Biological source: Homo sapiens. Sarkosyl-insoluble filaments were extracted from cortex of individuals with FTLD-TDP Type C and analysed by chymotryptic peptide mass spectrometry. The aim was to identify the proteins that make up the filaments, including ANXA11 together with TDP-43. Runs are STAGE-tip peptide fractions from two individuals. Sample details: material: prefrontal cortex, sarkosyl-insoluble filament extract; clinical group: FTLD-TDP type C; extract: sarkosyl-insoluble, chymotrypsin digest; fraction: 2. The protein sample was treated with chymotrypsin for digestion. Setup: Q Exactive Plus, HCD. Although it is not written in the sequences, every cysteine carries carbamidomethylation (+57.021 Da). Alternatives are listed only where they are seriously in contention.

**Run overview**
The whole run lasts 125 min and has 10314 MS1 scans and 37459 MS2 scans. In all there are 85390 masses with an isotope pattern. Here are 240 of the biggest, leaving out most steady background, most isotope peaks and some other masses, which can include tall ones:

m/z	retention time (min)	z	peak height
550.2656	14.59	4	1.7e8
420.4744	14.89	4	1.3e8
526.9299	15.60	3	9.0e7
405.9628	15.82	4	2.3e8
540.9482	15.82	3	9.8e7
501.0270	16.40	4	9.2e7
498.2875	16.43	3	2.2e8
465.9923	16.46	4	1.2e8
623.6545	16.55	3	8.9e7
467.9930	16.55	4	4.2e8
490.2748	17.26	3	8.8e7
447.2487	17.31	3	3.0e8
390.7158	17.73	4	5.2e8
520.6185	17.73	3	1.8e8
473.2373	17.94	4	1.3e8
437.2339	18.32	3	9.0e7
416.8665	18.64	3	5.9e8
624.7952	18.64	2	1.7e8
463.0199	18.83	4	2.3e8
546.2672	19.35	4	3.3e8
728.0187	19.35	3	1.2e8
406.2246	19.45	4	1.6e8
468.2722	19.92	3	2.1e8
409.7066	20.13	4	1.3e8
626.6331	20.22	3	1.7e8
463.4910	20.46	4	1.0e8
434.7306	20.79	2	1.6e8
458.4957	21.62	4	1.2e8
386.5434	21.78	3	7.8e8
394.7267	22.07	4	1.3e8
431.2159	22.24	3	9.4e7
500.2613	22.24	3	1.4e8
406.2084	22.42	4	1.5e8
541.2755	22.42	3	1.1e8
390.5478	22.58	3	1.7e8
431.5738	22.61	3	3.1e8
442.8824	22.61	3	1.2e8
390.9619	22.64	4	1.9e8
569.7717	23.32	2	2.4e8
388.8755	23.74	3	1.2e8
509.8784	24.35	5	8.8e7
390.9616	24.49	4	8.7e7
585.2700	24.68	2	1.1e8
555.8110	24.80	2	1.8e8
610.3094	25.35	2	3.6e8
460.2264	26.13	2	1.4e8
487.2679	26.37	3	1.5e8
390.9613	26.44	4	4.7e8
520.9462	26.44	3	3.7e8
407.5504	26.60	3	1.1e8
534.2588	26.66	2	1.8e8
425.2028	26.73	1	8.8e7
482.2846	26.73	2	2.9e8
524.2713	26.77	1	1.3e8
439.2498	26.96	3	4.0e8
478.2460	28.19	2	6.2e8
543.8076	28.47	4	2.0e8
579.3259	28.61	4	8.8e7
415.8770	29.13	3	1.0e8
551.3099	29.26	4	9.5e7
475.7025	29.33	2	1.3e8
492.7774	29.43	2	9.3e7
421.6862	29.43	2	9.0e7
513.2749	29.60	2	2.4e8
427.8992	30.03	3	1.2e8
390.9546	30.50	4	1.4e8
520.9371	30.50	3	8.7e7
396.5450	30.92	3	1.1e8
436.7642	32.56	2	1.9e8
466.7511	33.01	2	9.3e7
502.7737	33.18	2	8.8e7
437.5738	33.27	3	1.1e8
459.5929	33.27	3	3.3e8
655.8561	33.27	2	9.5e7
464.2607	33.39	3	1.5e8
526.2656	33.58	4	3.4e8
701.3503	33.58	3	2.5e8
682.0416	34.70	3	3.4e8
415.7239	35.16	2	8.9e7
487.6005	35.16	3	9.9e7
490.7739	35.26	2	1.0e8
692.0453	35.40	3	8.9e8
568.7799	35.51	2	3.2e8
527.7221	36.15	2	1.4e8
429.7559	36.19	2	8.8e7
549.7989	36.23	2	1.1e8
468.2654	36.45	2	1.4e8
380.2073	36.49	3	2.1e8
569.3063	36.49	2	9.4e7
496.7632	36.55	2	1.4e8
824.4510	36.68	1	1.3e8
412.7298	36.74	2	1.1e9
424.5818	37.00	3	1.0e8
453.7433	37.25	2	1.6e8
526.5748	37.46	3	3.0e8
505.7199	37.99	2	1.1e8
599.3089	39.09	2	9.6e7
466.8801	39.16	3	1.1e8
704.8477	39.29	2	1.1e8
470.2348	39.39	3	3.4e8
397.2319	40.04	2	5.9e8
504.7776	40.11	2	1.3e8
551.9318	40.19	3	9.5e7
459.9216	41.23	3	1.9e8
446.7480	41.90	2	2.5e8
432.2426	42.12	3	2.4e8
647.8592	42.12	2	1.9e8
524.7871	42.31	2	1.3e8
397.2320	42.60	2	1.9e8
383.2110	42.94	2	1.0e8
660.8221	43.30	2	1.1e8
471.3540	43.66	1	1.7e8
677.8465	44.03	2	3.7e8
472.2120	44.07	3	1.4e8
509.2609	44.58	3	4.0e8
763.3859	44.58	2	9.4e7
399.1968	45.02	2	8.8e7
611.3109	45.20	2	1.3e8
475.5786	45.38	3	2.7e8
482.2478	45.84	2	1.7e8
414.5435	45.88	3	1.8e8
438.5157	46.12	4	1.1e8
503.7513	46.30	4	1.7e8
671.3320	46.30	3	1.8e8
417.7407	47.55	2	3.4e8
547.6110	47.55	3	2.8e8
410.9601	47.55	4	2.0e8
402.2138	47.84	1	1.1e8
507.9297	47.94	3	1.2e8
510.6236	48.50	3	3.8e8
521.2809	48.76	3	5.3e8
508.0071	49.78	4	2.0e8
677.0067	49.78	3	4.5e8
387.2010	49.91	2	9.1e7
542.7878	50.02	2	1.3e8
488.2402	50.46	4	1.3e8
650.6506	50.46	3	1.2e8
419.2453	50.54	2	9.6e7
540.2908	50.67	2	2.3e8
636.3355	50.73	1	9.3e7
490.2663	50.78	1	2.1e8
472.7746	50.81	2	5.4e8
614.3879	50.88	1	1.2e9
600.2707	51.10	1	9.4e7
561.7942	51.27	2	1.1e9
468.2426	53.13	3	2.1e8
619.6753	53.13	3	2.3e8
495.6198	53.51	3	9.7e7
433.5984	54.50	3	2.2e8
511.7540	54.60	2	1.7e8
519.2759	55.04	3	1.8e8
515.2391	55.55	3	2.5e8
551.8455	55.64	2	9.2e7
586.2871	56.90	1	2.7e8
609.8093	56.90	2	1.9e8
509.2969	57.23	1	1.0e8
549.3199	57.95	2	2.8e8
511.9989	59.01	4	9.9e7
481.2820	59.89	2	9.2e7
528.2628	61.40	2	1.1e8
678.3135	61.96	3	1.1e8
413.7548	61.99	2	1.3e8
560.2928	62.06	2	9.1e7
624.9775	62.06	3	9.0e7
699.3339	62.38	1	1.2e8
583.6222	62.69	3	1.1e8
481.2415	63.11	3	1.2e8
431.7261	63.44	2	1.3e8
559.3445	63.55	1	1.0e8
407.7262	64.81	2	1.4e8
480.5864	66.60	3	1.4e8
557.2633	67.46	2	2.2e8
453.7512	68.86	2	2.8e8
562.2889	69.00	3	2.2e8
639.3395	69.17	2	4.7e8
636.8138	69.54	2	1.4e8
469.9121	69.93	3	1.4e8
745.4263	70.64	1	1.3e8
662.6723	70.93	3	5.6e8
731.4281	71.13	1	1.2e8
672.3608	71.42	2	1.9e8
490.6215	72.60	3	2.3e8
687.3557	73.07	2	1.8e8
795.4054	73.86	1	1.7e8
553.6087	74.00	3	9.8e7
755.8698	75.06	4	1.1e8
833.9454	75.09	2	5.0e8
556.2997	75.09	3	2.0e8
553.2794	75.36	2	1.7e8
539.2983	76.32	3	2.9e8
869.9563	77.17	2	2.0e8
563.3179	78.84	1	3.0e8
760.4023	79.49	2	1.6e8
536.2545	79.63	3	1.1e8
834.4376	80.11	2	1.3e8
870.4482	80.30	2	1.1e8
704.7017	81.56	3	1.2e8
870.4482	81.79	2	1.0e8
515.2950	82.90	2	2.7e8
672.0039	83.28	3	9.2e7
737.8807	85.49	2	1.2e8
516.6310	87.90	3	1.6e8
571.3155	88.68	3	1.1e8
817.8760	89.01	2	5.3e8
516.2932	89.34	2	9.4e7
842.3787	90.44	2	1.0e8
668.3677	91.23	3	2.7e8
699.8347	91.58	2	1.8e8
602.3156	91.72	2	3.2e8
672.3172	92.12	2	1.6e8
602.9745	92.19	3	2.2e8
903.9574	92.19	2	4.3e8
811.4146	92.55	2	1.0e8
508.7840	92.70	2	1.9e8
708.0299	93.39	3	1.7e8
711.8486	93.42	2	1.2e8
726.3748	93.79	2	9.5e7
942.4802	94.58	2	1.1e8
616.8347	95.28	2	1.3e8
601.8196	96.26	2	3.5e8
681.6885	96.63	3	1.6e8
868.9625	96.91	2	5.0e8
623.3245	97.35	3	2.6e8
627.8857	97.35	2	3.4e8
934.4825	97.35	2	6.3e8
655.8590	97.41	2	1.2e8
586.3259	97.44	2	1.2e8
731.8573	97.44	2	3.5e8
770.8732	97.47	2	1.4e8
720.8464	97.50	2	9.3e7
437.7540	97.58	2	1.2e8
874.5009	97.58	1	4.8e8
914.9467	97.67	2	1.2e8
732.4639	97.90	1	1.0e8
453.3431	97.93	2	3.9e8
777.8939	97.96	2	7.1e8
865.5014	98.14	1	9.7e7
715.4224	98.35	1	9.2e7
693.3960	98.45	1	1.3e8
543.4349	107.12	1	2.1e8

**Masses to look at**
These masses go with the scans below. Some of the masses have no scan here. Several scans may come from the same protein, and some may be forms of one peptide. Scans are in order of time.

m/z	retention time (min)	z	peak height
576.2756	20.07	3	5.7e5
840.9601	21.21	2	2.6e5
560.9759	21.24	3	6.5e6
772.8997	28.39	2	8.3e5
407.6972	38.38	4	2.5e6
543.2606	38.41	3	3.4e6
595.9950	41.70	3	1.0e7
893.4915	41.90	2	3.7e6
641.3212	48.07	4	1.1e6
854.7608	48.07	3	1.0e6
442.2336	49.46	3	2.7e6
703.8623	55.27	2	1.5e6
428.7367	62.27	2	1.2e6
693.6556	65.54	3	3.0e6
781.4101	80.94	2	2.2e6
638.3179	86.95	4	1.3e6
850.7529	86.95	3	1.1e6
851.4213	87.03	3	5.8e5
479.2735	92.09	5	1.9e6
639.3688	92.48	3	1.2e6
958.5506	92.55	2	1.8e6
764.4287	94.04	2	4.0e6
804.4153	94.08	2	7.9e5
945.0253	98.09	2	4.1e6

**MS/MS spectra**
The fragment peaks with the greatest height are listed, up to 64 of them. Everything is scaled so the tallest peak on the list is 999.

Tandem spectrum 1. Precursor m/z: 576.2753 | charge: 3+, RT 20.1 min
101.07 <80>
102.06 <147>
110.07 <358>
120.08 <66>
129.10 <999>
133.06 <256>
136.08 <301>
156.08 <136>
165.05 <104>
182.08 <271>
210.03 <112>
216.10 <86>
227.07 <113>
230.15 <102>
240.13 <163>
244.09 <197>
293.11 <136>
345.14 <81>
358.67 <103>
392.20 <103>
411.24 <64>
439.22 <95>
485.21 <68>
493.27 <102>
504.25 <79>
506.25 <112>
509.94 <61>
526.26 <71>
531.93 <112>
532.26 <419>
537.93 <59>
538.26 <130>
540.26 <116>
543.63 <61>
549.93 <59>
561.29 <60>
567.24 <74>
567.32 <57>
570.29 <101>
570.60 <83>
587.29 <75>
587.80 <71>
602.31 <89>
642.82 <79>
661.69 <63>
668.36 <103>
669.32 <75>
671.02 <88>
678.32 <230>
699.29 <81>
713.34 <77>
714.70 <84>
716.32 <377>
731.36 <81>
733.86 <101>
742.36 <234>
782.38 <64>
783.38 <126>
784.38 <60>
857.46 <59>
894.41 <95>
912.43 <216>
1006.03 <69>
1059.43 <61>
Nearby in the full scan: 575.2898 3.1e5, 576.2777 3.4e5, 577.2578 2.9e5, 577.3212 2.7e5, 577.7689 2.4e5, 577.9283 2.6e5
Fragment assignments: 182.08 = y(1) +Y | 439.22 = y(3) +KE | 540.26 = y(4) +T | 668.36 = y(5) +K | 783.38 = y(6) +D | 392.20 = y(6)^2+ | 912.43 = y(7) +E | 506.25 = y(8)^2+ +V | 678.32 = y(11)^2+ +SQE | 742.36 = y(12)^2+ +K | 537.93 = y(13)^3+ +Q | 244.09 = b(2) +DQ | 587.29 = b(5) +KSQ | 716.32 = b(6) +E | 358.67 = b(6)^2+ | 293.11 = y(2)-H2O | 894.41 = y(7)-H2O | 669.32 = y(11)-H2O^2+ | 733.86 = y(12)-NH3^2+ | 227.07 = b(2)-NH3 | 699.29 = b(6)-NH3 | 216.10 = a(2) | 570.60 = precursor-NH3^3+ | 230.15 = KT internal | 345.14 = SQE internal | 101.07 = imm. Q | 102.06 = imm. E | 136.08 = imm. Y
Candidate: DQKSQEVEDKTKEY
ID confidence: firm, 99%

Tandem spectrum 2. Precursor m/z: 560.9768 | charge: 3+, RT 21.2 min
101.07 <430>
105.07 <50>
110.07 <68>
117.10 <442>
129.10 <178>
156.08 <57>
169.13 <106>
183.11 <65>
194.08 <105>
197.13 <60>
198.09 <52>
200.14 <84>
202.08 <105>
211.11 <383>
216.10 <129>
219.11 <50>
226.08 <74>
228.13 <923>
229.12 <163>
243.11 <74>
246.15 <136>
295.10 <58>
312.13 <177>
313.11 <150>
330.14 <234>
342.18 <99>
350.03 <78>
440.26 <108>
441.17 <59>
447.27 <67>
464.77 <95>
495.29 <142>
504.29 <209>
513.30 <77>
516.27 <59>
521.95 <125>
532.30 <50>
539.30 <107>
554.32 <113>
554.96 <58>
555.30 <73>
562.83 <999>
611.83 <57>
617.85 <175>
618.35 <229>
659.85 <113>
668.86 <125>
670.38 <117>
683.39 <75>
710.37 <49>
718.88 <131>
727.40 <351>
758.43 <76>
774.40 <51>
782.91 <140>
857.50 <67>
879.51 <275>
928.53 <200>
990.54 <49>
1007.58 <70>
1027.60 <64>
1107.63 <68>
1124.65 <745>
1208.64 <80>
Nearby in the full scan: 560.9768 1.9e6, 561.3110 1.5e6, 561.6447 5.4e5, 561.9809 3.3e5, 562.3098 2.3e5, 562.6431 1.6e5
Fragment assignments: 246.15 = y(2) +QV | 758.43 = y(8) | 857.50 = y(9) +V | 928.53 = y(10) +A | 464.77 = y(10)^2+ | 1027.60 = y(11) +V | 1124.65 = y(12) +P | 562.83 = y(12)^2+ | 670.38 = y(14)^2+ +SQ | 727.40 = y(15)^2+ +N | 228.13 = b(2) +VQ | 342.18 = b(3) +N | 229.12 = y(2)-NH3 | 1107.63 = y(12)-NH3 | 554.32 = y(12)-NH3^2+ | 618.35 = y(13)-NH3^2+ | 718.88 = y(15)-NH3^2+ | 782.91 = y(16)-NH3^2+ | 211.11 = b(2)-NH3 | 200.14 = a(2) | 555.30 = precursor-NH3^3+ | 169.13 = PV-CO internal | 197.13 = PV internal | 198.09 = SQ-H2O internal | 202.08 = NS internal | 216.10 = SQ internal | 243.11 = QN internal | 312.13 = QNS-H2O internal | 330.14 = QNS internal | 101.07 = imm. Q
Candidate: VQNSQPVAVRGGGGKQV
ID confidence: firm, 99%

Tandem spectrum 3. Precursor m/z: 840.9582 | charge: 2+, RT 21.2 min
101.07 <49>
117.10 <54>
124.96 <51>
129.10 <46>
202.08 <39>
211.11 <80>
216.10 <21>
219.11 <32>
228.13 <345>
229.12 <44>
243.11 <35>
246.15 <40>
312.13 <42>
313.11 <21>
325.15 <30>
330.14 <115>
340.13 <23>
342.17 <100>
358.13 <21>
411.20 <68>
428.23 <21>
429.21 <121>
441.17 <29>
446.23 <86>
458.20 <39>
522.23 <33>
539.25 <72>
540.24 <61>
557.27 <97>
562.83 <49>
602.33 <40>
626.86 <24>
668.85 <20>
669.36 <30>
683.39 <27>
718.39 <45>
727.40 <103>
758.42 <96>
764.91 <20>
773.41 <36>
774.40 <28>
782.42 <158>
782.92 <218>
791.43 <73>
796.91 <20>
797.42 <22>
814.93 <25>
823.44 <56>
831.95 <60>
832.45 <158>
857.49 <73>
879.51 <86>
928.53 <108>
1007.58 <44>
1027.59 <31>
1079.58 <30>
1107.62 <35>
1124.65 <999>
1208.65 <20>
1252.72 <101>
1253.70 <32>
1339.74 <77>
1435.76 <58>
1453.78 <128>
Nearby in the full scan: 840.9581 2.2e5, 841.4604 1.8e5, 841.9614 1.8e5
The same neutral mass as scan 2, at another charge and at about the same time. Shared peaks include scan 2's y(2), y(8), y(9), y(10), y(11), y(12), y(12)^2+ and y(15)^2+.
Fragment assignments: 246.15 = y(2) +QV | 602.33 = y(7) | 758.42 = y(8) +R | 857.49 = y(9) +V | 928.53 = y(10) +A | 1027.59 = y(11) +V | 1124.65 = y(12) +P | 562.83 = y(12)^2+ | 1252.72 = y(13) +Q | 626.86 = y(13)^2+ | 1339.74 = y(14) +S | 1453.78 = y(15) +N | 727.40 = y(15)^2+ | 791.43 = y(16)^2+ +Q | 228.13 = b(2) +VQ | 342.17 = b(3) +N | 429.21 = b(4) +S | 557.27 = b(5) +Q | 1079.58 = b(10) | 1435.76 = b(15) | 718.39 = b(15)^2+ | 782.42 = b(16)^2+ +Q | 229.12 = y(2)-NH3 | 1107.62 = y(12)-NH3 | 782.92 = y(16)-NH3^2+ | 211.11 = b(2)-NH3 | 325.15 = b(3)-NH3 | 411.20 = b(4)-H2O | 539.25 = b(5)-H2O | 540.24 = b(5)-NH3 | 773.41 = b(16)-H2O^2+ | 831.95 = precursor-H2O^2+ | 832.45 = precursor-NH3^2+ | 202.08 = NS internal | 216.10 = SQ internal | 243.11 = QN internal | 312.13 = QNS-H2O internal | 330.14 = QNS internal | 458.20 = QNSQ internal | 101.07 = imm. Q
Candidate: VQNSQPVAVRGGGGKQV
ID confidence: firm, 99%

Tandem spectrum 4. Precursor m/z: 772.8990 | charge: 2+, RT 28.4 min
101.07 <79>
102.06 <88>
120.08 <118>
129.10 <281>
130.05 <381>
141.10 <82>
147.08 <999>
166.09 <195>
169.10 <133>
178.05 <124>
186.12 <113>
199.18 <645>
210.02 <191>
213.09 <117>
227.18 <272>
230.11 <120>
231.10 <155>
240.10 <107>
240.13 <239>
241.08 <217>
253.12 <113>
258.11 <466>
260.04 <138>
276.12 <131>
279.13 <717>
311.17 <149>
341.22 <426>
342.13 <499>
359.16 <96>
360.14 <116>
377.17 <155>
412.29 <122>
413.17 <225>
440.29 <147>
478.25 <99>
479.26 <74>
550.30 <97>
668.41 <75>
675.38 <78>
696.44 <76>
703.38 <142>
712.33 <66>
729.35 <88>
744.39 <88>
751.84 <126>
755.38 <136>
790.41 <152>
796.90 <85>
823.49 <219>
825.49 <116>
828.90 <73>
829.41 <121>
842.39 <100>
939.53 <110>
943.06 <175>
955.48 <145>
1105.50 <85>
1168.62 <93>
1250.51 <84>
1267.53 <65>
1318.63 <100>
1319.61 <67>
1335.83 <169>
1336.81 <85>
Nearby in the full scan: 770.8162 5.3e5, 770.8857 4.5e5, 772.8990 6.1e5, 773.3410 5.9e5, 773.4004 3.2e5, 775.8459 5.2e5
Fragment assignments: 147.08 = y(1) +Q | 276.12 = y(2) +E | 377.17 = y(3) +T | 1105.50 = y(9) | 1318.63 = y(11) +NV | 227.18 = b(2) +LI | 341.22 = b(3) +N | 440.29 = b(4) +V | 696.44 = b(6) +KQ | 825.49 = b(7) +E | 939.53 = b(8) +N | 1168.62 = b(10) +TQ | 130.05 = y(1)-NH3 | 258.11 = y(2)-H2O | 359.16 = y(3)-H2O | 360.14 = y(3)-NH3 | 199.18 = a(2) | 412.29 = a(4) | 101.07 = imm. Q | 102.06 = imm. E
Candidate: LINVKQENTQTEQ
ID confidence: firm, 99%

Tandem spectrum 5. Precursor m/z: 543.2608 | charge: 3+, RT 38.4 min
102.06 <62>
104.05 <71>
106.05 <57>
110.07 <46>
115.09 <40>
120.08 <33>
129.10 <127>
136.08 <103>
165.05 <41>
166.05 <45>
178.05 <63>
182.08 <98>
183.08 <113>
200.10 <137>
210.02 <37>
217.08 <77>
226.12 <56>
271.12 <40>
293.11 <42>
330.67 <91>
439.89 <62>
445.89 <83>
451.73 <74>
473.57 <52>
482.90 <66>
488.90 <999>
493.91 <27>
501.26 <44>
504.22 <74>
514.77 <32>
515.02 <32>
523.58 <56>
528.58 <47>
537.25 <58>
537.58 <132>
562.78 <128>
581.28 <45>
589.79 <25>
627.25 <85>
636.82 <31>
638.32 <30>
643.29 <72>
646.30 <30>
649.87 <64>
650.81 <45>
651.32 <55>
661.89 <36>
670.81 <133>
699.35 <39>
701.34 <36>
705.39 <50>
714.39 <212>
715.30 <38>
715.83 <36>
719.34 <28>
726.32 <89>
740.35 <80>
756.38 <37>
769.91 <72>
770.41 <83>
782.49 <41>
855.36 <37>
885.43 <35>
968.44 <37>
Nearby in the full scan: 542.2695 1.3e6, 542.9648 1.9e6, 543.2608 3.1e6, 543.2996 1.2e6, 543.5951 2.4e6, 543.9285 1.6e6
Fragment assignments: 182.08 = y(1) +Y | 627.25 = y(4) +CRE | 726.32 = y(5) +V | 855.36 = y(6) +E | 562.78 = y(8)^2+ +RL | 670.81 = y(10)^2+ +TD | 504.22 = b(4) | 330.67 = b(5)^2+ +R | 451.73 = b(7)^2+ +LE | 501.26 = b(8)^2+ +V | 581.28 = b(9)^2+ +C | 293.11 = y(2)-H2O | 740.35 = y(11)-NH3^2+ | 271.12 = b(2)-NH3 | 643.29 = b(5)-NH3 | 756.38 = b(6)-NH3 | 885.43 = b(7)-NH3 | 537.25 = precursor-H2O^3+ | 537.58 = precursor-NH3^3+ | 102.06 = imm. E | 104.05 = imm. M | 136.08 = imm. Y
Candidate: MRTDRLEVCREY
ID confidence: firm, 99%

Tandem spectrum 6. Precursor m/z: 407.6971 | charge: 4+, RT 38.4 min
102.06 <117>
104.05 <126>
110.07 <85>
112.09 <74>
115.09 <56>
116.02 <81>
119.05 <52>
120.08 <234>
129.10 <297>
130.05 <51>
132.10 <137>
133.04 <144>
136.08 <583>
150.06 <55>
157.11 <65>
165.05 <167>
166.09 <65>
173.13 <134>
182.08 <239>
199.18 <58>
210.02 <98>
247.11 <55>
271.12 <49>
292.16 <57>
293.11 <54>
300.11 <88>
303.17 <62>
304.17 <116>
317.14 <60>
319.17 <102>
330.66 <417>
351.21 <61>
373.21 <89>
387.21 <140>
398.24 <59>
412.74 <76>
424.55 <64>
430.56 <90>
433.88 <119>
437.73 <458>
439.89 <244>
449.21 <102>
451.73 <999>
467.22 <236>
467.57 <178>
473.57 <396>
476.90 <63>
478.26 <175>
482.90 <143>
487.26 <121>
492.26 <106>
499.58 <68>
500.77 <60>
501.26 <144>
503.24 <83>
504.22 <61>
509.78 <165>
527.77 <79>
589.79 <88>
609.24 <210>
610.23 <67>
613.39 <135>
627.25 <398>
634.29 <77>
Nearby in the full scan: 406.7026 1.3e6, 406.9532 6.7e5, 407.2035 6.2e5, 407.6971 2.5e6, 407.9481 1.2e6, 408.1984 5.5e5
The same neutral mass as scan 5, in a different charge state and at about the same time. Shared peaks include scan 5's b(4), b(5)^2+, b(7)^2+, b(8)^2+, y(1) and y(4).
Fragment assignments: 182.08 = y(1) +Y | 467.22 = y(3) +RE | 627.25 = y(4) +C | 499.58 = y(11)^3+ | 504.22 = b(4) | 330.66 = b(5)^2+ +R | 387.21 = b(6)^2+ +L | 451.73 = b(7)^2+ +E | 501.26 = b(8)^2+ +V | 439.89 = b(10)^3+ +CR | 482.90 = b(11)^3+ +E | 293.11 = y(2)-H2O | 449.21 = y(3)-H2O | 609.24 = y(4)-H2O | 271.12 = b(2)-NH3 | 492.26 = b(8)-H2O^2+ | 317.14 = CR internal | 102.06 = imm. E | 104.05 = imm. M | 112.09 = imm. R-NH3 | 133.04 = imm. C(cam) | 136.08 = imm. Y
Candidate: MRTDRLEVCREY
ID confidence: firm, 99%

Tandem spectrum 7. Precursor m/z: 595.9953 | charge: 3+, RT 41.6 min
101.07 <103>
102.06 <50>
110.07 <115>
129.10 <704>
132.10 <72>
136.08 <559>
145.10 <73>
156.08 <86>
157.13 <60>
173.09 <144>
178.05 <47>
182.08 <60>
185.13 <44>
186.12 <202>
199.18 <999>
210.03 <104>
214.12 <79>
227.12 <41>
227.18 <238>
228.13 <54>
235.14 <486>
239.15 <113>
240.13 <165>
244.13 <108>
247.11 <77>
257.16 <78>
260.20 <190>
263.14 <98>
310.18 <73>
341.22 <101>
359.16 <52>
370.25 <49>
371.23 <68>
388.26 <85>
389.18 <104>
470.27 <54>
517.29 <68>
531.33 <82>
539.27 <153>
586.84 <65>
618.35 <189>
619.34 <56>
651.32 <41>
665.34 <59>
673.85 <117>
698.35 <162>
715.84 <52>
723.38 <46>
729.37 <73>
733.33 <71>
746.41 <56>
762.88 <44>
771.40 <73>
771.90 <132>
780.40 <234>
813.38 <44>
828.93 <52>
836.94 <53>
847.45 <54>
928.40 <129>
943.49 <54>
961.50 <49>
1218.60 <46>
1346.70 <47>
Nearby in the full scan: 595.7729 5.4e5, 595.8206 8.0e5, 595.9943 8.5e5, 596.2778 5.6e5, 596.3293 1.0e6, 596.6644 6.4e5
Relative to scan 4, the neutral mass is about 241.18 Da heavier. Shared peaks include scan 4's b(2) and b(3). Moved by the same mass: that scan's y(1) to 388.26 (y(3) here), y(3) to 618.35 (y(5) here), y(9) to 1346.70 (y(11) here).
Fragment assignments: 132.10 = y(1) +L | 260.20 = y(2) +K | 388.26 = y(3) +Q | 618.35 = y(5) +TE | 746.41 = y(6) +Q | 847.45 = y(7) +T | 961.50 = y(8) +N | 1218.60 = y(10) +QE | 1346.70 = y(11) +K | 673.85 = y(11)^2+ | 723.38 = y(12)^2+ +V | 780.40 = y(13)^2+ +N | 836.94 = y(14)^2+ +I | 227.18 = b(2) +LI | 341.22 = b(3) +N | 470.27 = b(8)^2+ | 370.25 = y(3)-H2O | 371.23 = y(3)-NH3 | 729.37 = y(6)-NH3 | 943.49 = y(8)-H2O | 665.34 = y(11)-NH3^2+ | 771.40 = y(13)-H2O^2+ | 771.90 = y(13)-NH3^2+ | 199.18 = a(2) | 359.16 = QTE internal | 101.07 = imm. Q | 102.06 = imm. E
Candidate: LINVKQENTQTEQKL
ID confidence: firm, 99%

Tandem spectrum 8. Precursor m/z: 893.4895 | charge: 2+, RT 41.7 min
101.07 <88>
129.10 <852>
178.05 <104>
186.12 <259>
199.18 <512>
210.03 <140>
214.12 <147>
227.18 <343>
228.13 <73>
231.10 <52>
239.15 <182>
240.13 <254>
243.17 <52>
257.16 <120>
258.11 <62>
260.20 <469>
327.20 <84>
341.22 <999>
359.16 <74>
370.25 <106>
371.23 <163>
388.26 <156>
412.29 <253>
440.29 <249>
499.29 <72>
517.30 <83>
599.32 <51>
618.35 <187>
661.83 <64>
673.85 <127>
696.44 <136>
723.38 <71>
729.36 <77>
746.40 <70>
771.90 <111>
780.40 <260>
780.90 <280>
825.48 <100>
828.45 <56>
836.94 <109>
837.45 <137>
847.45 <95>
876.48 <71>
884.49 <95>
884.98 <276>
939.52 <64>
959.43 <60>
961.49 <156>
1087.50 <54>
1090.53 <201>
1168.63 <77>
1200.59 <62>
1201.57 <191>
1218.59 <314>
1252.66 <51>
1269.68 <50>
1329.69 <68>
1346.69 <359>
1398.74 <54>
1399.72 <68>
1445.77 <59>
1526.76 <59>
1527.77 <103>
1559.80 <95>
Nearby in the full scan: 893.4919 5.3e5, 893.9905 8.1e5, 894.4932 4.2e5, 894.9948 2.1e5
Same neutral mass as scan 7, at another charge and at about the same time. The peaks in common include that scan's y(7), y(8), y(10), y(11), y(11)^2+, y(12)^2+, y(13)^2+ and y(14)^2+.
Fragment assignments: 260.20 = y(2) +KL | 388.26 = y(3) +Q | 517.30 = y(4) +E | 618.35 = y(5) +T | 746.40 = y(6) +Q | 847.45 = y(7) +T | 961.49 = y(8) +N | 1090.53 = y(9) +E | 1218.59 = y(10) +Q | 1346.69 = y(11) +K | 673.85 = y(11)^2+ | 1445.77 = y(12) +V | 723.38 = y(12)^2+ | 1559.80 = y(13) +N | 780.40 = y(13)^2+ | 836.94 = y(14)^2+ +I | 227.18 = b(2) +LI | 341.22 = b(3) +N | 440.29 = b(4) +V | 696.44 = b(6) +KQ | 825.48 = b(7) +E | 939.52 = b(8) +N | 1168.63 = b(10) +TQ | 1269.68 = b(11) +T | 243.17 = y(2)-NH3 | 370.25 = y(3)-H2O | 371.23 = y(3)-NH3 | 499.29 = y(4)-H2O | 1200.59 = y(10)-H2O | 1201.57 = y(10)-NH3 | 771.90 = y(13)-NH3^2+ | 1252.66 = b(11)-NH3 | 199.18 = a(2) | 412.29 = a(4) | 884.49 = precursor-H2O^2+ | 884.98 = precursor-NH3^2+ | 186.12 = NV-CO internal | 214.12 = NV internal | 228.13 = IN internal | 231.10 = TE internal | 257.16 = KQ internal | 258.11 = QE internal | 327.20 = INV internal | 359.16 = QTE internal | 101.07 = imm. Q | 780.90 = y(13)^2+ M+1 | 837.45 = y(14)^2+ M+1
Candidate: LINVKQENTQTEQKL
ID confidence: firm, 99%

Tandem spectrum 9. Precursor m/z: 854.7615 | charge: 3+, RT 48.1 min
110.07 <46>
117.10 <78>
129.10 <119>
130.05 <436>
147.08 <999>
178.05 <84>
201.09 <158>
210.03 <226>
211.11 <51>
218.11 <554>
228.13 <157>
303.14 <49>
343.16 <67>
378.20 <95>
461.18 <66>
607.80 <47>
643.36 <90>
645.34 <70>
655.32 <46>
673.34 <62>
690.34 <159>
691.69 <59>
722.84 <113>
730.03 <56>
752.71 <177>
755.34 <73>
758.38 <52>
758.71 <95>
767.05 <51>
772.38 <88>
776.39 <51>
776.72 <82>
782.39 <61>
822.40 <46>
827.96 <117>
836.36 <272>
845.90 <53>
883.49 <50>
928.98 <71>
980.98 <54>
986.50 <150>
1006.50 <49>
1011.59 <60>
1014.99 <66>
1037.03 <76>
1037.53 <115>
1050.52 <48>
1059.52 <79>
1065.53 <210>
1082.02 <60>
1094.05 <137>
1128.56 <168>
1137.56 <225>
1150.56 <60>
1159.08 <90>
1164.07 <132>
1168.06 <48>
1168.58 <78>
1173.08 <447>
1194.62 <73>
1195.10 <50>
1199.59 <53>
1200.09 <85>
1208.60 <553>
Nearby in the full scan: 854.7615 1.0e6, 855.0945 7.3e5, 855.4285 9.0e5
Fragment assignments: 147.08 = y(1) +Q | 218.11 = y(2) +A | 228.13 = b(2) +VQ | 343.16 = b(3) +D | 883.49 = b(8) | 1011.59 = b(9) +K | 827.96 = b(15)^2+ | 928.98 = b(17)^2+ +SD | 986.50 = b(18)^2+ +D | 1037.03 = b(19)^2+ +T | 1065.53 = b(20)^2+ +G | 1094.05 = b(21)^2+ +G | 1137.56 = b(22)^2+ +S | 1173.08 = b(23)^2+ +A | 1208.60 = b(24)^2+ +A | 130.05 = y(1)-NH3 | 201.09 = y(2)-NH3 | 211.11 = b(2)-NH3 | 1128.56 = b(22)-H2O^2+ | 1164.07 = b(23)-H2O^2+ | 1199.59 = b(24)-H2O^2+ | 1200.09 = b(24)-NH3^2+ | 1037.53 = b(19)^2+ M+1
Candidate: VQDLATRVKKSAEIDSDDTGGSAAQ
ID confidence: firm, 99%

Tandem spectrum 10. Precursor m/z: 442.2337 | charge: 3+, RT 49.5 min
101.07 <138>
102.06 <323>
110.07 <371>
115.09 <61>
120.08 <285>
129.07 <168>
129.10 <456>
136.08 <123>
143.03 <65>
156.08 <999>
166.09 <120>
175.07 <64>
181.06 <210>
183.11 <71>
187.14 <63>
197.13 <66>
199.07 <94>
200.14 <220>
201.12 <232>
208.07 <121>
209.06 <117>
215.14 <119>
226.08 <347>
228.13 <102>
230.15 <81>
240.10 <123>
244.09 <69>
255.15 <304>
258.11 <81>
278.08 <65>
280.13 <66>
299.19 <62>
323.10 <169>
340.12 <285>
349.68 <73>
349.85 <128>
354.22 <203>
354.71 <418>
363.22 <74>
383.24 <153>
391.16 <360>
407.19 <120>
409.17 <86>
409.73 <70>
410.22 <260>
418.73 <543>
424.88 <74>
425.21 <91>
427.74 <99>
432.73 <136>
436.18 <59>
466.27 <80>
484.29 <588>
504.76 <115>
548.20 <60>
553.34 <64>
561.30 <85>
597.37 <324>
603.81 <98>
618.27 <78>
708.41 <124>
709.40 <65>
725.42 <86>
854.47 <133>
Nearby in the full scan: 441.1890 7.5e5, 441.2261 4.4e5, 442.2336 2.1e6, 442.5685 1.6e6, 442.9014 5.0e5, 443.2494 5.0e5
Fragment assignments: 156.08 = y(1) +H | 255.15 = y(2) +V | 383.24 = y(3) +K | 484.29 = y(4) +T | 597.37 = y(5) +L | 299.19 = y(5)^2+ | 725.42 = y(6) +Q | 363.22 = y(6)^2+ | 854.47 = y(7) +E | 427.74 = y(7)^2+ | 244.09 = b(2) +EN | 466.27 = y(4)-H2O | 708.41 = y(6)-NH3 | 354.22 = y(6)-H2O^2+ | 354.71 = y(6)-NH3^2+ | 418.73 = y(7)-H2O^2+ | 226.08 = b(2)-H2O | 340.12 = b(3)-H2O | 102.06 = a(1) | 187.14 = LT-CO internal | 197.13 = LT-H2O internal | 200.14 = NL-CO internal | 215.14 = LT internal | 228.13 = NL internal | 230.15 = TK internal | 240.10 = EQ-H2O internal | 258.11 = EQ internal | 101.07 = imm. Q | 110.07 = imm. H
Candidate: ENNLEQLTKVH
ID confidence: firm, 99%

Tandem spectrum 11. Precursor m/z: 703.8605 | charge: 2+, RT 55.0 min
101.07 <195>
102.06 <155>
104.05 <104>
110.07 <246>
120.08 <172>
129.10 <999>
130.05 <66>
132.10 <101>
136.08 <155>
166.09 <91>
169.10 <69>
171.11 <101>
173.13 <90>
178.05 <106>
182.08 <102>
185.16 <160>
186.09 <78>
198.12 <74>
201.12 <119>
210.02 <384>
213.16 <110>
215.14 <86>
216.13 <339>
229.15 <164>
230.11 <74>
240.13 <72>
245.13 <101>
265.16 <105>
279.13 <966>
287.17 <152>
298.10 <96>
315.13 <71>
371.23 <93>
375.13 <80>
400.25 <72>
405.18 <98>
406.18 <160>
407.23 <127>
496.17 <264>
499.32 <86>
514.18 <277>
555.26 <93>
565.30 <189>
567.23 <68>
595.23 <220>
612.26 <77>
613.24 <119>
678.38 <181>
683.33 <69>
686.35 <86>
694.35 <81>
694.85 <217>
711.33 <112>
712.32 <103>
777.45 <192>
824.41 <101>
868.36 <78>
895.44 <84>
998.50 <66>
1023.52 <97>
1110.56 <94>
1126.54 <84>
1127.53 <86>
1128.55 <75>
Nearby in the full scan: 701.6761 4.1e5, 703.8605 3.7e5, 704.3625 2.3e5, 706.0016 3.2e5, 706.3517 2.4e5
Fragment assignments: 182.08 = y(1) +Y | 279.13 = y(2) +P | 407.23 = y(3) +K | 565.30 = y(5) +AS | 678.38 = y(6) +I | 777.45 = y(7) +V | 186.09 = b(2) +QG | 315.13 = b(3) +E | 298.10 = b(3)-NH3 | 514.18 = b(5)-NH3 | 612.26 = b(6)-H2O | 613.24 = b(6)-NH3 | 711.33 = b(7)-H2O | 712.32 = b(7)-NH3 | 824.41 = b(8)-H2O | 101.07 = a(1) | 694.85 = precursor-H2O^2+ | 287.17 = ASK internal | 371.23 = VIAS internal | 400.25 = IASK internal | 102.06 = imm. E | 136.08 = imm. Y
Candidate: QGEDTVVIASKPY
ID confidence: firm, 99%

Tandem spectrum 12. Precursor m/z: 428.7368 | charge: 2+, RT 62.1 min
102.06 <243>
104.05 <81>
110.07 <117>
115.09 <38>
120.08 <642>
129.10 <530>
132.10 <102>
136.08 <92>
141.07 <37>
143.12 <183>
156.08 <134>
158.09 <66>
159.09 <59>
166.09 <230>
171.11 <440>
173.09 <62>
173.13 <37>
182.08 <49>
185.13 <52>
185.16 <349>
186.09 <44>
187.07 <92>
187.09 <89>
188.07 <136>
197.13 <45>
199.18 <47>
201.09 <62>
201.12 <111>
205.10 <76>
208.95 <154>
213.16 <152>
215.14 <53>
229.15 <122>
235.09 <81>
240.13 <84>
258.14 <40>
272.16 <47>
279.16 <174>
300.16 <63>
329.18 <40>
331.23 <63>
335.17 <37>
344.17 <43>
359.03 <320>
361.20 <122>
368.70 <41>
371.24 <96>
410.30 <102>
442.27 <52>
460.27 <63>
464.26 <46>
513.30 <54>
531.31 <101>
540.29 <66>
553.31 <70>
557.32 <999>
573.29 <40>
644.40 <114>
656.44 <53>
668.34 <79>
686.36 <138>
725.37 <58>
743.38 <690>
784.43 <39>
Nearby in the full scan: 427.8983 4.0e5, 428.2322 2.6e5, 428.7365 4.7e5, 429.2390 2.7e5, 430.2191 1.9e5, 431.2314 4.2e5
Fragment assignments: 205.10 = y(1) +W | 361.20 = y(2) +R | 460.27 = y(3) +V | 557.32 = y(4) +P | 279.16 = y(4)^2+ | 686.36 = y(5) +E | 743.38 = y(6) +G | 171.11 = b(2) +LG | 300.16 = b(3) +E | 344.17 = y(2)-NH3 | 540.29 = y(4)-NH3 | 335.17 = y(5)-NH3^2+ | 725.37 = y(6)-H2O | 143.12 = a(2) | 272.16 = a(3) | 102.06 = imm. E | 159.09 = imm. W
Candidate: LGEPVRW
ID confidence: firm, 99%

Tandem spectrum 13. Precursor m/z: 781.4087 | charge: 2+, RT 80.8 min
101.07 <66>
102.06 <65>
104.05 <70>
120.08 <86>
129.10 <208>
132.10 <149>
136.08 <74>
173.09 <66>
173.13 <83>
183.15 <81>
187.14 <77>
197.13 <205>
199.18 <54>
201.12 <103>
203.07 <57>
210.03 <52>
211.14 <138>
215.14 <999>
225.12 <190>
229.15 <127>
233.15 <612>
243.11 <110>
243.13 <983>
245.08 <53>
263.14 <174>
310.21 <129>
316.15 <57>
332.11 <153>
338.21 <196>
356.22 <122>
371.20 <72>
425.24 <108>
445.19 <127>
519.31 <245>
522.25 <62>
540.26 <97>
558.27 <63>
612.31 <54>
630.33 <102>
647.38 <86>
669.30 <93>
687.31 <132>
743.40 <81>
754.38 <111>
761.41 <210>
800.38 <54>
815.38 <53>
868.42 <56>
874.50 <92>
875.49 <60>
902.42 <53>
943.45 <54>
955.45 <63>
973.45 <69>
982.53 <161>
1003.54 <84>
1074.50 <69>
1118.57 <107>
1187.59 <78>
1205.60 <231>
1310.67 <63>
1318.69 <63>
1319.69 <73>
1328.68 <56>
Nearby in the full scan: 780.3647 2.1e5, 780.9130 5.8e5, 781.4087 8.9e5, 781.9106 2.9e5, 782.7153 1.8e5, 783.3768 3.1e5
Fragment assignments: 132.10 = y(1) +L | 233.15 = y(2) +T | 519.31 = y(5) +KSA | 647.38 = y(6) +Q | 761.41 = y(7) +N | 874.50 = y(8) +L | 1003.54 = y(9) +E | 1118.57 = y(10) +D | 1205.60 = y(11) +S | 1318.69 = y(12) +L | 243.13 = b(2) +EL | 356.22 = b(3) +L | 558.27 = b(5) +SD | 1328.68 = b(12) | 743.40 = y(7)-H2O | 1187.59 = y(11)-H2O | 225.12 = b(2)-H2O | 338.21 = b(3)-H2O | 425.24 = b(4)-H2O | 540.26 = b(5)-H2O | 669.30 = b(6)-H2O | 1310.67 = b(12)-H2O | 102.06 = a(1) | 215.14 = a(2) | 173.09 = AT internal | 173.13 = LS-CO internal | 201.12 = LS internal | 203.07 = SD internal | 243.11 = NQ internal | 245.08 = DE internal | 316.15 = LSD internal | 332.11 = SDE internal | 371.20 = NQK internal | 445.19 = LSDE internal | 101.07 = imm. Q | 1319.69 = y(12) M+1
Candidate: ELLSDELNQKSATL via the M+1 peak
ID confidence: firm, 99%

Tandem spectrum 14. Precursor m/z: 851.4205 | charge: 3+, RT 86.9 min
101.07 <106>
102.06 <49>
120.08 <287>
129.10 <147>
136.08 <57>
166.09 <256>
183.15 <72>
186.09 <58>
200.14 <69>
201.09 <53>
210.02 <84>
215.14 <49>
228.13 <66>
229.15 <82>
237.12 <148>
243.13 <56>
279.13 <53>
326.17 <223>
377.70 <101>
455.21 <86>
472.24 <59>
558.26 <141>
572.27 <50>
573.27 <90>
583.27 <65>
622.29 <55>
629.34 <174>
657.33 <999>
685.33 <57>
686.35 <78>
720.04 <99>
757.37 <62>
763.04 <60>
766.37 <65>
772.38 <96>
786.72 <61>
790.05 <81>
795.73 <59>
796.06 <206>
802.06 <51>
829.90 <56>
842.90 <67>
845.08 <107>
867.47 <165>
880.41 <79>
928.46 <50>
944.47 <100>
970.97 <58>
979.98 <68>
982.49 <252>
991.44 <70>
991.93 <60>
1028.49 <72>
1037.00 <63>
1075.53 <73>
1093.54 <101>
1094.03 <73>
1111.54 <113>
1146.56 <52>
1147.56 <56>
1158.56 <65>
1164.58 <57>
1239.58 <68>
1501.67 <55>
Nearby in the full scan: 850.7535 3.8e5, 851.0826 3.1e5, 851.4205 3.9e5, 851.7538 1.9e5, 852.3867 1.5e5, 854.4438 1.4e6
Fragment assignments: 166.09 = y(1) +F | 237.12 = y(2) +A | 1164.58 = y(10) | 842.90 = y(14)^2+ | 558.26 = b(5) | 657.33 = b(6) +V | 377.70 = b(7)^2+ +P | 867.47 = b(8) +I | 982.49 = b(9) +D | 1111.54 = b(10) +E | 880.41 = b(15)^2+ | 979.98 = b(17)^2+ +KA | 1037.00 = b(18)^2+ +N | 1093.54 = b(19)^2+ +L | 1147.56 = y(10)-NH3 | 970.97 = b(17)-H2O^2+ | 1028.49 = b(18)-NH3^2+ | 629.34 = a(6) | 845.08 = precursor-H2O^3+ | 186.09 = AN internal | 200.14 = KA internal | 201.09 = EA internal | 215.14 = LE-CO internal | 228.13 = NL internal | 243.13 = LE internal | 326.17 = PID internal | 455.21 = PIDE internal | 102.06 = imm. E | 120.08 = imm. F
Candidate: RNGETVPIDEQ(deam)FDKEKANLEAF via the M+1 peak
ID confidence: fair, 75%
Next best: RNGETVPIDEQFDKEKANLEAF via the M+2 peak (speculative, 15%)

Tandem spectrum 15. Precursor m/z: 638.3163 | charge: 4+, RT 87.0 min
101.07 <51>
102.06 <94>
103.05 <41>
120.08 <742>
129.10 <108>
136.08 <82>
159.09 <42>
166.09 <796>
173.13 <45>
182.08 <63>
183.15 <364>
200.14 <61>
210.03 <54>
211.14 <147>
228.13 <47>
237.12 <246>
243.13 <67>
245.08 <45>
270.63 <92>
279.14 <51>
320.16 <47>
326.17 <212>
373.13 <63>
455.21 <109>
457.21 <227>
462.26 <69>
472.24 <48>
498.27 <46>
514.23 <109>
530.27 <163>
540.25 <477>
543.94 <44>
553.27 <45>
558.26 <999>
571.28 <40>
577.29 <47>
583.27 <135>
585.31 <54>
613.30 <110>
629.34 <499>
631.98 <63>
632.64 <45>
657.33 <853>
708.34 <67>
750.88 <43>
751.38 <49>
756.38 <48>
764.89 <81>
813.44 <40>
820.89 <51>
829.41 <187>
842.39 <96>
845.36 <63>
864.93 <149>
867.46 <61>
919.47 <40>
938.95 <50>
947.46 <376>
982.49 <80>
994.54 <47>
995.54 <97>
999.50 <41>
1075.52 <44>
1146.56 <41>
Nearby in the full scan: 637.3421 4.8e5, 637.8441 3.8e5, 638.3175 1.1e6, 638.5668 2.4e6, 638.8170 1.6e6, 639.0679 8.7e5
Fragment assignments: 166.09 = y(1) +F | 237.12 = y(2) +A | 842.39 = y(14)^2+ | 947.46 = y(16)^2+ +PI | 631.98 = y(16)^3+ | 457.21 = b(4) | 558.26 = b(5) +T | 657.33 = b(6) +V | 982.49 = b(9) +PID | 938.95 = y(16)-NH3^2+ | 540.25 = b(5)-H2O | 270.63 = b(5)-H2O^2+ | 320.16 = b(6)-H2O^2+ | 530.27 = a(5) | 629.34 = a(6) | 183.15 = PI-CO internal | 200.14 = KA internal | 211.14 = PI internal | 228.13 = NL internal | 243.13 = LE internal | 245.08 = DE internal | 326.17 = PID internal | 373.13 = DEQ internal | 455.21 = PIDE internal | 583.27 = PIDEQ internal | 101.07 = imm. Q | 102.06 = imm. E | 120.08 = imm. F
Candidate: RNGETVPIDEQFDKEKANLEAF
ID confidence: good, 90%

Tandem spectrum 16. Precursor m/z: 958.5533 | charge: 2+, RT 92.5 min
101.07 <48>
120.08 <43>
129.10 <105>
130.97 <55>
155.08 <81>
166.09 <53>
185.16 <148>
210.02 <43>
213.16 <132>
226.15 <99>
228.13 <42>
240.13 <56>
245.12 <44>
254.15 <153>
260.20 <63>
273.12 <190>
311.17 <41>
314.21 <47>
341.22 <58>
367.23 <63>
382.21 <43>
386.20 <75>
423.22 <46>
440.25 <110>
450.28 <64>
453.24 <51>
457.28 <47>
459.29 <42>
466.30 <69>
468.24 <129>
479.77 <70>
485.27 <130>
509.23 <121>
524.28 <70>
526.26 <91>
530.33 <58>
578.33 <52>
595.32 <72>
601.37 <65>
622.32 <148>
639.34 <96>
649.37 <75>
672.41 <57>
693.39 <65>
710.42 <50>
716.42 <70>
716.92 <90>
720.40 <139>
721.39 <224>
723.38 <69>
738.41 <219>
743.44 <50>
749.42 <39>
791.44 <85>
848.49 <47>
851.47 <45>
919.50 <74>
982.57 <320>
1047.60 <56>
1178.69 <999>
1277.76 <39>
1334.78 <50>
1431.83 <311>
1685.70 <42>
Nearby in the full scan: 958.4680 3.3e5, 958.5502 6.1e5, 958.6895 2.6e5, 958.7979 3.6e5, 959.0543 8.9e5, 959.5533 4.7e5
Fragment assignments: 260.20 = y(2) +KL | 459.29 = y(4) +AQ | 530.33 = y(5) +A | 601.37 = y(6) +A | 672.41 = y(7) +A | 743.44 = y(8) +A | 982.57 = y(11) +PAA | 1178.69 = y(13) +PV | 1277.76 = y(14) +V | 1334.78 = y(15) +G | 1431.83 = y(16) +P | 716.42 = y(16)^2+ | 213.16 = b(2) +LV | 314.21 = b(3) +T | 485.27 = b(5) +GN | 639.34 = b(7) +PG | 738.41 = b(8) +V | 468.24 = b(5)-NH3 | 622.32 = b(7)-NH3 | 720.40 = b(8)-H2O | 721.39 = b(8)-NH3 | 185.16 = a(2) | 457.28 = a(5) | 710.42 = a(8) | 155.08 = PG internal | 240.13 = PAA internal | 254.15 = PGV internal | 273.12 = TGN internal | 311.17 = PAAA internal | 382.21 = PAAAA internal | 453.24 = PAAAAA internal | 101.07 = imm. Q | 716.92 = y(16)^2+ M+1
Candidate: LVTGNPGVPVPAAAAAAAQKL
ID confidence: firm, 99%

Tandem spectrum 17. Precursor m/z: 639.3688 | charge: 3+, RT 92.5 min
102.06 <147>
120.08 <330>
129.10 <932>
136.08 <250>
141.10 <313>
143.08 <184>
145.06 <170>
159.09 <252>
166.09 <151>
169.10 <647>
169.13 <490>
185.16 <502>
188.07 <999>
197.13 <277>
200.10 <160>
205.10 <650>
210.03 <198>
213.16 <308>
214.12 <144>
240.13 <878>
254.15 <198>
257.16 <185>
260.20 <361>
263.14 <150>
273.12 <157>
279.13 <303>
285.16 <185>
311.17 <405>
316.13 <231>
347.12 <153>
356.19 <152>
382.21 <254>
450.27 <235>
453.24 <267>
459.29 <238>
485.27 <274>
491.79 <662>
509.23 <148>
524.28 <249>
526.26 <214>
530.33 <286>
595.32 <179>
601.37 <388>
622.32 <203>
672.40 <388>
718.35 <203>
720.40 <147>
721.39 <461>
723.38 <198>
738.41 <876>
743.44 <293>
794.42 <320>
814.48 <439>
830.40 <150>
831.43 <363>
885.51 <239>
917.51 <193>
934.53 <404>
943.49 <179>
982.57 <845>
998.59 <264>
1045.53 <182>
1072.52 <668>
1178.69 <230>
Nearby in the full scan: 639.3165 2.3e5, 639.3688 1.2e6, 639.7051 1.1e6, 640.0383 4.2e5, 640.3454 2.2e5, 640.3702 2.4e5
The same neutral mass as scan 16, at another charge and at about the same time. The peaks in common include scan 16's y(2), y(4), y(5), y(6), y(7), y(8), y(11) and y(13).
Fragment assignments: 260.20 = y(2) +KL | 459.29 = y(4) +AQ | 530.33 = y(5) +A | 601.37 = y(6) +A | 672.40 = y(7) +A | 743.44 = y(8) +A | 814.48 = y(9) +A | 885.51 = y(10) +A | 982.57 = y(11) +P | 491.79 = y(11)^2+ | 1178.69 = y(13) +PV | 213.16 = b(2) +LV | 485.27 = b(5) +TGN | 738.41 = b(8) +PGV | 934.53 = b(10) +PV | 622.32 = b(7)-NH3 | 720.40 = b(8)-H2O | 721.39 = b(8)-NH3 | 917.51 = b(10)-NH3 | 185.16 = a(2) | 214.12 = AAA internal | 240.13 = PAA internal | 254.15 = PGV internal | 273.12 = TGN internal | 285.16 = AAAA internal | 311.17 = PAAA internal | 382.21 = PAAAA internal | 450.27 = PGVPV internal | 453.24 = PAAAAA internal
Candidate: LVTGNPGVPVPAAAAAAAQKL
ID confidence: firm, 99%

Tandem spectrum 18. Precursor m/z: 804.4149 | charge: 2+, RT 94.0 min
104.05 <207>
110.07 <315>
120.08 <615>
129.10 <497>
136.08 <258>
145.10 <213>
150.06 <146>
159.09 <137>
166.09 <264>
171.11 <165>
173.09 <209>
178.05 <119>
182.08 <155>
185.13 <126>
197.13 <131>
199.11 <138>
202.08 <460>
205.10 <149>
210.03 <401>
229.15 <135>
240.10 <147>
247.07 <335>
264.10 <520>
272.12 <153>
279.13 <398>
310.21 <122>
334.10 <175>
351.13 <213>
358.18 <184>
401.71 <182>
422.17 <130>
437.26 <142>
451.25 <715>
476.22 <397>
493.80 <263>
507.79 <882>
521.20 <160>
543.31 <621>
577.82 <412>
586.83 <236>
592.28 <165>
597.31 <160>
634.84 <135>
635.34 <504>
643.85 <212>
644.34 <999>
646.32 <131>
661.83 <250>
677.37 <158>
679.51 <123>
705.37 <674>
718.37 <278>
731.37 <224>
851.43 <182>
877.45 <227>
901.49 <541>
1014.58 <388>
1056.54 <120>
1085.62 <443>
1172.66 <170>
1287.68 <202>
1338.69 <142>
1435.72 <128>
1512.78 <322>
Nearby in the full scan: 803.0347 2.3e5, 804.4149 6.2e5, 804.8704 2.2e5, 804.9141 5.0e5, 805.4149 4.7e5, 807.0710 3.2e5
Fragment assignments: 150.06 = y(1) +M | 264.10 = y(2) +N | 351.13 = y(3) +S | 422.17 = y(4) +A | 731.37 = y(7) +PVL | 1338.69 = y(12) | 718.37 = y(13)^2+ +P | 173.09 = b(2) +AT | 877.45 = b(8) | 247.07 = y(2)-NH3 | 334.10 = y(3)-NH3 | 145.10 = a(2) | 310.21 = LPV internal | 358.18 = PPY internal | 592.28 = PPYPH internal | 705.37 = PPYPHL internal | 104.05 = imm. M | 110.07 = imm. H | 136.08 = imm. Y
Candidate: ATPPYPHLPVLASNM
ID confidence: firm, 99%

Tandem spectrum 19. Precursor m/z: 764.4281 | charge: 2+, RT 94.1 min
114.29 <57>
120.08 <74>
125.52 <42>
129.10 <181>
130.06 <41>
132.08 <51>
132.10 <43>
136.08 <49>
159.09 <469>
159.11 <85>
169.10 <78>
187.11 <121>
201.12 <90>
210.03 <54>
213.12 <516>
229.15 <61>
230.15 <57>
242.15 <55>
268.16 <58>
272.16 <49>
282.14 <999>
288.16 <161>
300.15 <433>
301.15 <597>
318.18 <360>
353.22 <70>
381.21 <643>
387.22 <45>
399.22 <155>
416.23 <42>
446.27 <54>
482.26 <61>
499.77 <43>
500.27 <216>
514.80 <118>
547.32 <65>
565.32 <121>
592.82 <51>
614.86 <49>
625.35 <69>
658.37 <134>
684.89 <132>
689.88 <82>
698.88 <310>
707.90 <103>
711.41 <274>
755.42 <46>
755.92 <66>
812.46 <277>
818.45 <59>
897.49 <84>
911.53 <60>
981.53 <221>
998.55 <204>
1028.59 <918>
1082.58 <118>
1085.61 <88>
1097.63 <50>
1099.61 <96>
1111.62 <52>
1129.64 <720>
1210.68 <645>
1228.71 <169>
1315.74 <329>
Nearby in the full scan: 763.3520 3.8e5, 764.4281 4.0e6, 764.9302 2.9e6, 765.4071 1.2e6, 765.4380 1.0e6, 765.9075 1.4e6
Fragment assignments: 132.10 = y(1) +L | 318.18 = y(2) +W | 446.27 = y(3) +K | 547.32 = y(4) +T | 818.45 = y(6) +RD | 1028.59 = y(8) +PI | 514.80 = y(8)^2+ | 1129.64 = y(9) +T | 565.32 = y(9)^2+ | 1228.71 = y(10) +V | 614.86 = y(10)^2+ | 1315.74 = y(11) +S | 658.37 = y(11)^2+ | 707.90 = y(12)^2+ +V | 213.12 = b(2) +(ac)-AV | 300.15 = b(3) +S | 399.22 = b(4) +V | 500.27 = b(5) +T | 981.53 = b(9) | 1082.58 = b(10) +T | 1210.68 = b(11) +K | 698.88 = b(12)^2+ +W | 1111.62 = y(9)-H2O | 282.14 = b(3)-H2O | 381.21 = b(4)-H2O | 482.26 = b(5)-H2O | 689.88 = b(12)-H2O^2+ | 272.16 = a(3) | 755.42 = precursor-H2O^2+ | 755.92 = precursor-NH3^2+ | 159.11 = VS-CO internal | 169.10 = VS-H2O internal | 187.11 = VS internal | 201.12 = VT internal | 230.15 = TK internal | 288.16 = SVT internal | 387.22 = VSVT internal | 416.23 = TKW internal | 711.41 = PIRDTK internal | 159.09 = imm. W
Candidate: (ac)-AVSVTPIRDTKWL
ID confidence: firm, 99%

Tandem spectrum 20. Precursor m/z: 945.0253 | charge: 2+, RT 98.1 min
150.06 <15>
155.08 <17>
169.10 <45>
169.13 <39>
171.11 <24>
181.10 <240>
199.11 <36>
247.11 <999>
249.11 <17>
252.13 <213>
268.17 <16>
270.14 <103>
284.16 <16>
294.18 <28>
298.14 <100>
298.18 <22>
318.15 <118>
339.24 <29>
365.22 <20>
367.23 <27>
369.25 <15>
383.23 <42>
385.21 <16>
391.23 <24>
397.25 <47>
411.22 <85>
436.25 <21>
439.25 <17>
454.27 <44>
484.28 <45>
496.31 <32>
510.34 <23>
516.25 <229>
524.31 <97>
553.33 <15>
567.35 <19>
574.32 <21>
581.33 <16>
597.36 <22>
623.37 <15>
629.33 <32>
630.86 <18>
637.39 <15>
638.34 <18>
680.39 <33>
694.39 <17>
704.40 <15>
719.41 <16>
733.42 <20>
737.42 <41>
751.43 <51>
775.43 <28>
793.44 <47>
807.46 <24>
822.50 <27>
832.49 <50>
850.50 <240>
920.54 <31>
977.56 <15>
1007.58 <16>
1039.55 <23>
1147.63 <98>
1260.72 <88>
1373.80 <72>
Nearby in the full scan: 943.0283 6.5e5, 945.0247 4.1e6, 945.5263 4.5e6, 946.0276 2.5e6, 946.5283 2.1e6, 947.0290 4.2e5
Fragment assignments: 150.06 = y(1) +M | 247.11 = y(2) +P | 318.15 = y(3) +A | 516.25 = y(5) +PT | 629.33 = y(6) +L | 1039.55 = y(10) | 171.11 = b(2) +LG | 268.17 = b(3) +P | 367.23 = b(4) +V | 454.27 = b(5) +S | 638.34 = b(7) +PS | 751.43 = b(8) +L | 850.50 = b(9) +V | 1147.63 = b(12) +PAE | 1260.72 = b(13) +I | 1373.80 = b(14) +L | 436.25 = b(5)-H2O | 733.42 = b(8)-H2O | 832.49 = b(9)-H2O | 339.24 = a(4) | 822.50 = a(9) | 155.08 = GP internal | 169.10 = PA internal | 181.10 = PT-H2O internal | 199.11 = PT internal | 252.13 = PTA-H2O internal | 270.14 = PTA internal | 284.16 = PVS internal | 298.14 = PAE internal | 298.18 = PSL internal | 383.23 = LPTA internal | 385.21 = SPSL internal | 397.25 = PSLV internal | 411.22 = PAEI internal | 524.31 = PAEIL internal | 581.33 = PVSPSL internal
Candidate: LGPVSPSLVPAEILPTAPM
ID confidence: good, 90%

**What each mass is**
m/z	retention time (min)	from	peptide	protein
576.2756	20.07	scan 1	DQKSQEVEDKTKEY	KIF5B
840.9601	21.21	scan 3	VQNSQPVAVRGGGGKQV	KIF5B
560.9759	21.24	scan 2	VQNSQPVAVRGGGGKQV	KIF5B
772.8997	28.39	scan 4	LINVKQENTQTEQ	KIF5B
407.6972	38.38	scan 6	MRTDRLEVCREY	MBNL1
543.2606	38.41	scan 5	MRTDRLEVCREY	MBNL1
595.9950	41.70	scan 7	LINVKQENTQTEQKL	KIF5B
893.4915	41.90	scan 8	LINVKQENTQTEQKL	KIF5B
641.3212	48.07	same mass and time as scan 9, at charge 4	VQDLATRVKKSAEIDSDDTGGSAAQ	KIF5B
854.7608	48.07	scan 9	VQDLATRVKKSAEIDSDDTGGSAAQ	KIF5B
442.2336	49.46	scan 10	ENNLEQLTKVH	KIF5B (or a close relative)
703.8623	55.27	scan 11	QGEDTVVIASKPY	KIF5B
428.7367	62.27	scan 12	LGEPVRW	HDHD5
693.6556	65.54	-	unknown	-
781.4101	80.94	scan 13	ELLSDELNQKSATL via the M+1 peak	KIF5B
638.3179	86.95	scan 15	RNGETVPIDEQFDKEKANLEAF	KIF5B
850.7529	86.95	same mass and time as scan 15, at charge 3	RNGETVPIDEQFDKEKANLEAF	KIF5B
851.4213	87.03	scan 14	RNGETVPIDEQ(deam)FDKEKANLEAF via the M+1 peak (uncertain)	KIF5B
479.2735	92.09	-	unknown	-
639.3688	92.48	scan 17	LVTGNPGVPVPAAAAAAAQKL	MBNL1
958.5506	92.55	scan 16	LVTGNPGVPVPAAAAAAAQKL	MBNL1
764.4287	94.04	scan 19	(ac)-AVSVTPIRDTKWL	MBNL1
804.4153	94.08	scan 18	ATPPYPHLPVLASNM	HDHD5
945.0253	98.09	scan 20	LGPVSPSLVPAEILPTAPM	-

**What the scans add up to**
- Scans 1, 2, 3, 4, 7, 8, 9, 10, 11, 13, 14 and 15: 9 peptides of Kinesin-1 heavy chain (KIF5B, P33176). These scans cover residues 34-46, 209-223, 369-390, 503-530, 804-828, 836-846 and 947-963 of its 963 residues. 1 of the peptides could also come from a close relative.
- Scans 5, 6, 16, 17 and 19: 3 peptides of Muscleblind-like protein 1 (MBNL1, Q9NR56). These scans cover residues 2-14 and 156-188 of its 388 residues.
- Scans 12 and 18: 2 peptides of Haloacid dehalogenase-like hydrolase domain-containing 5 (HDHD5, Q9BXW7). These scans cover residues 195-201 and 223-237 of its 423 residues.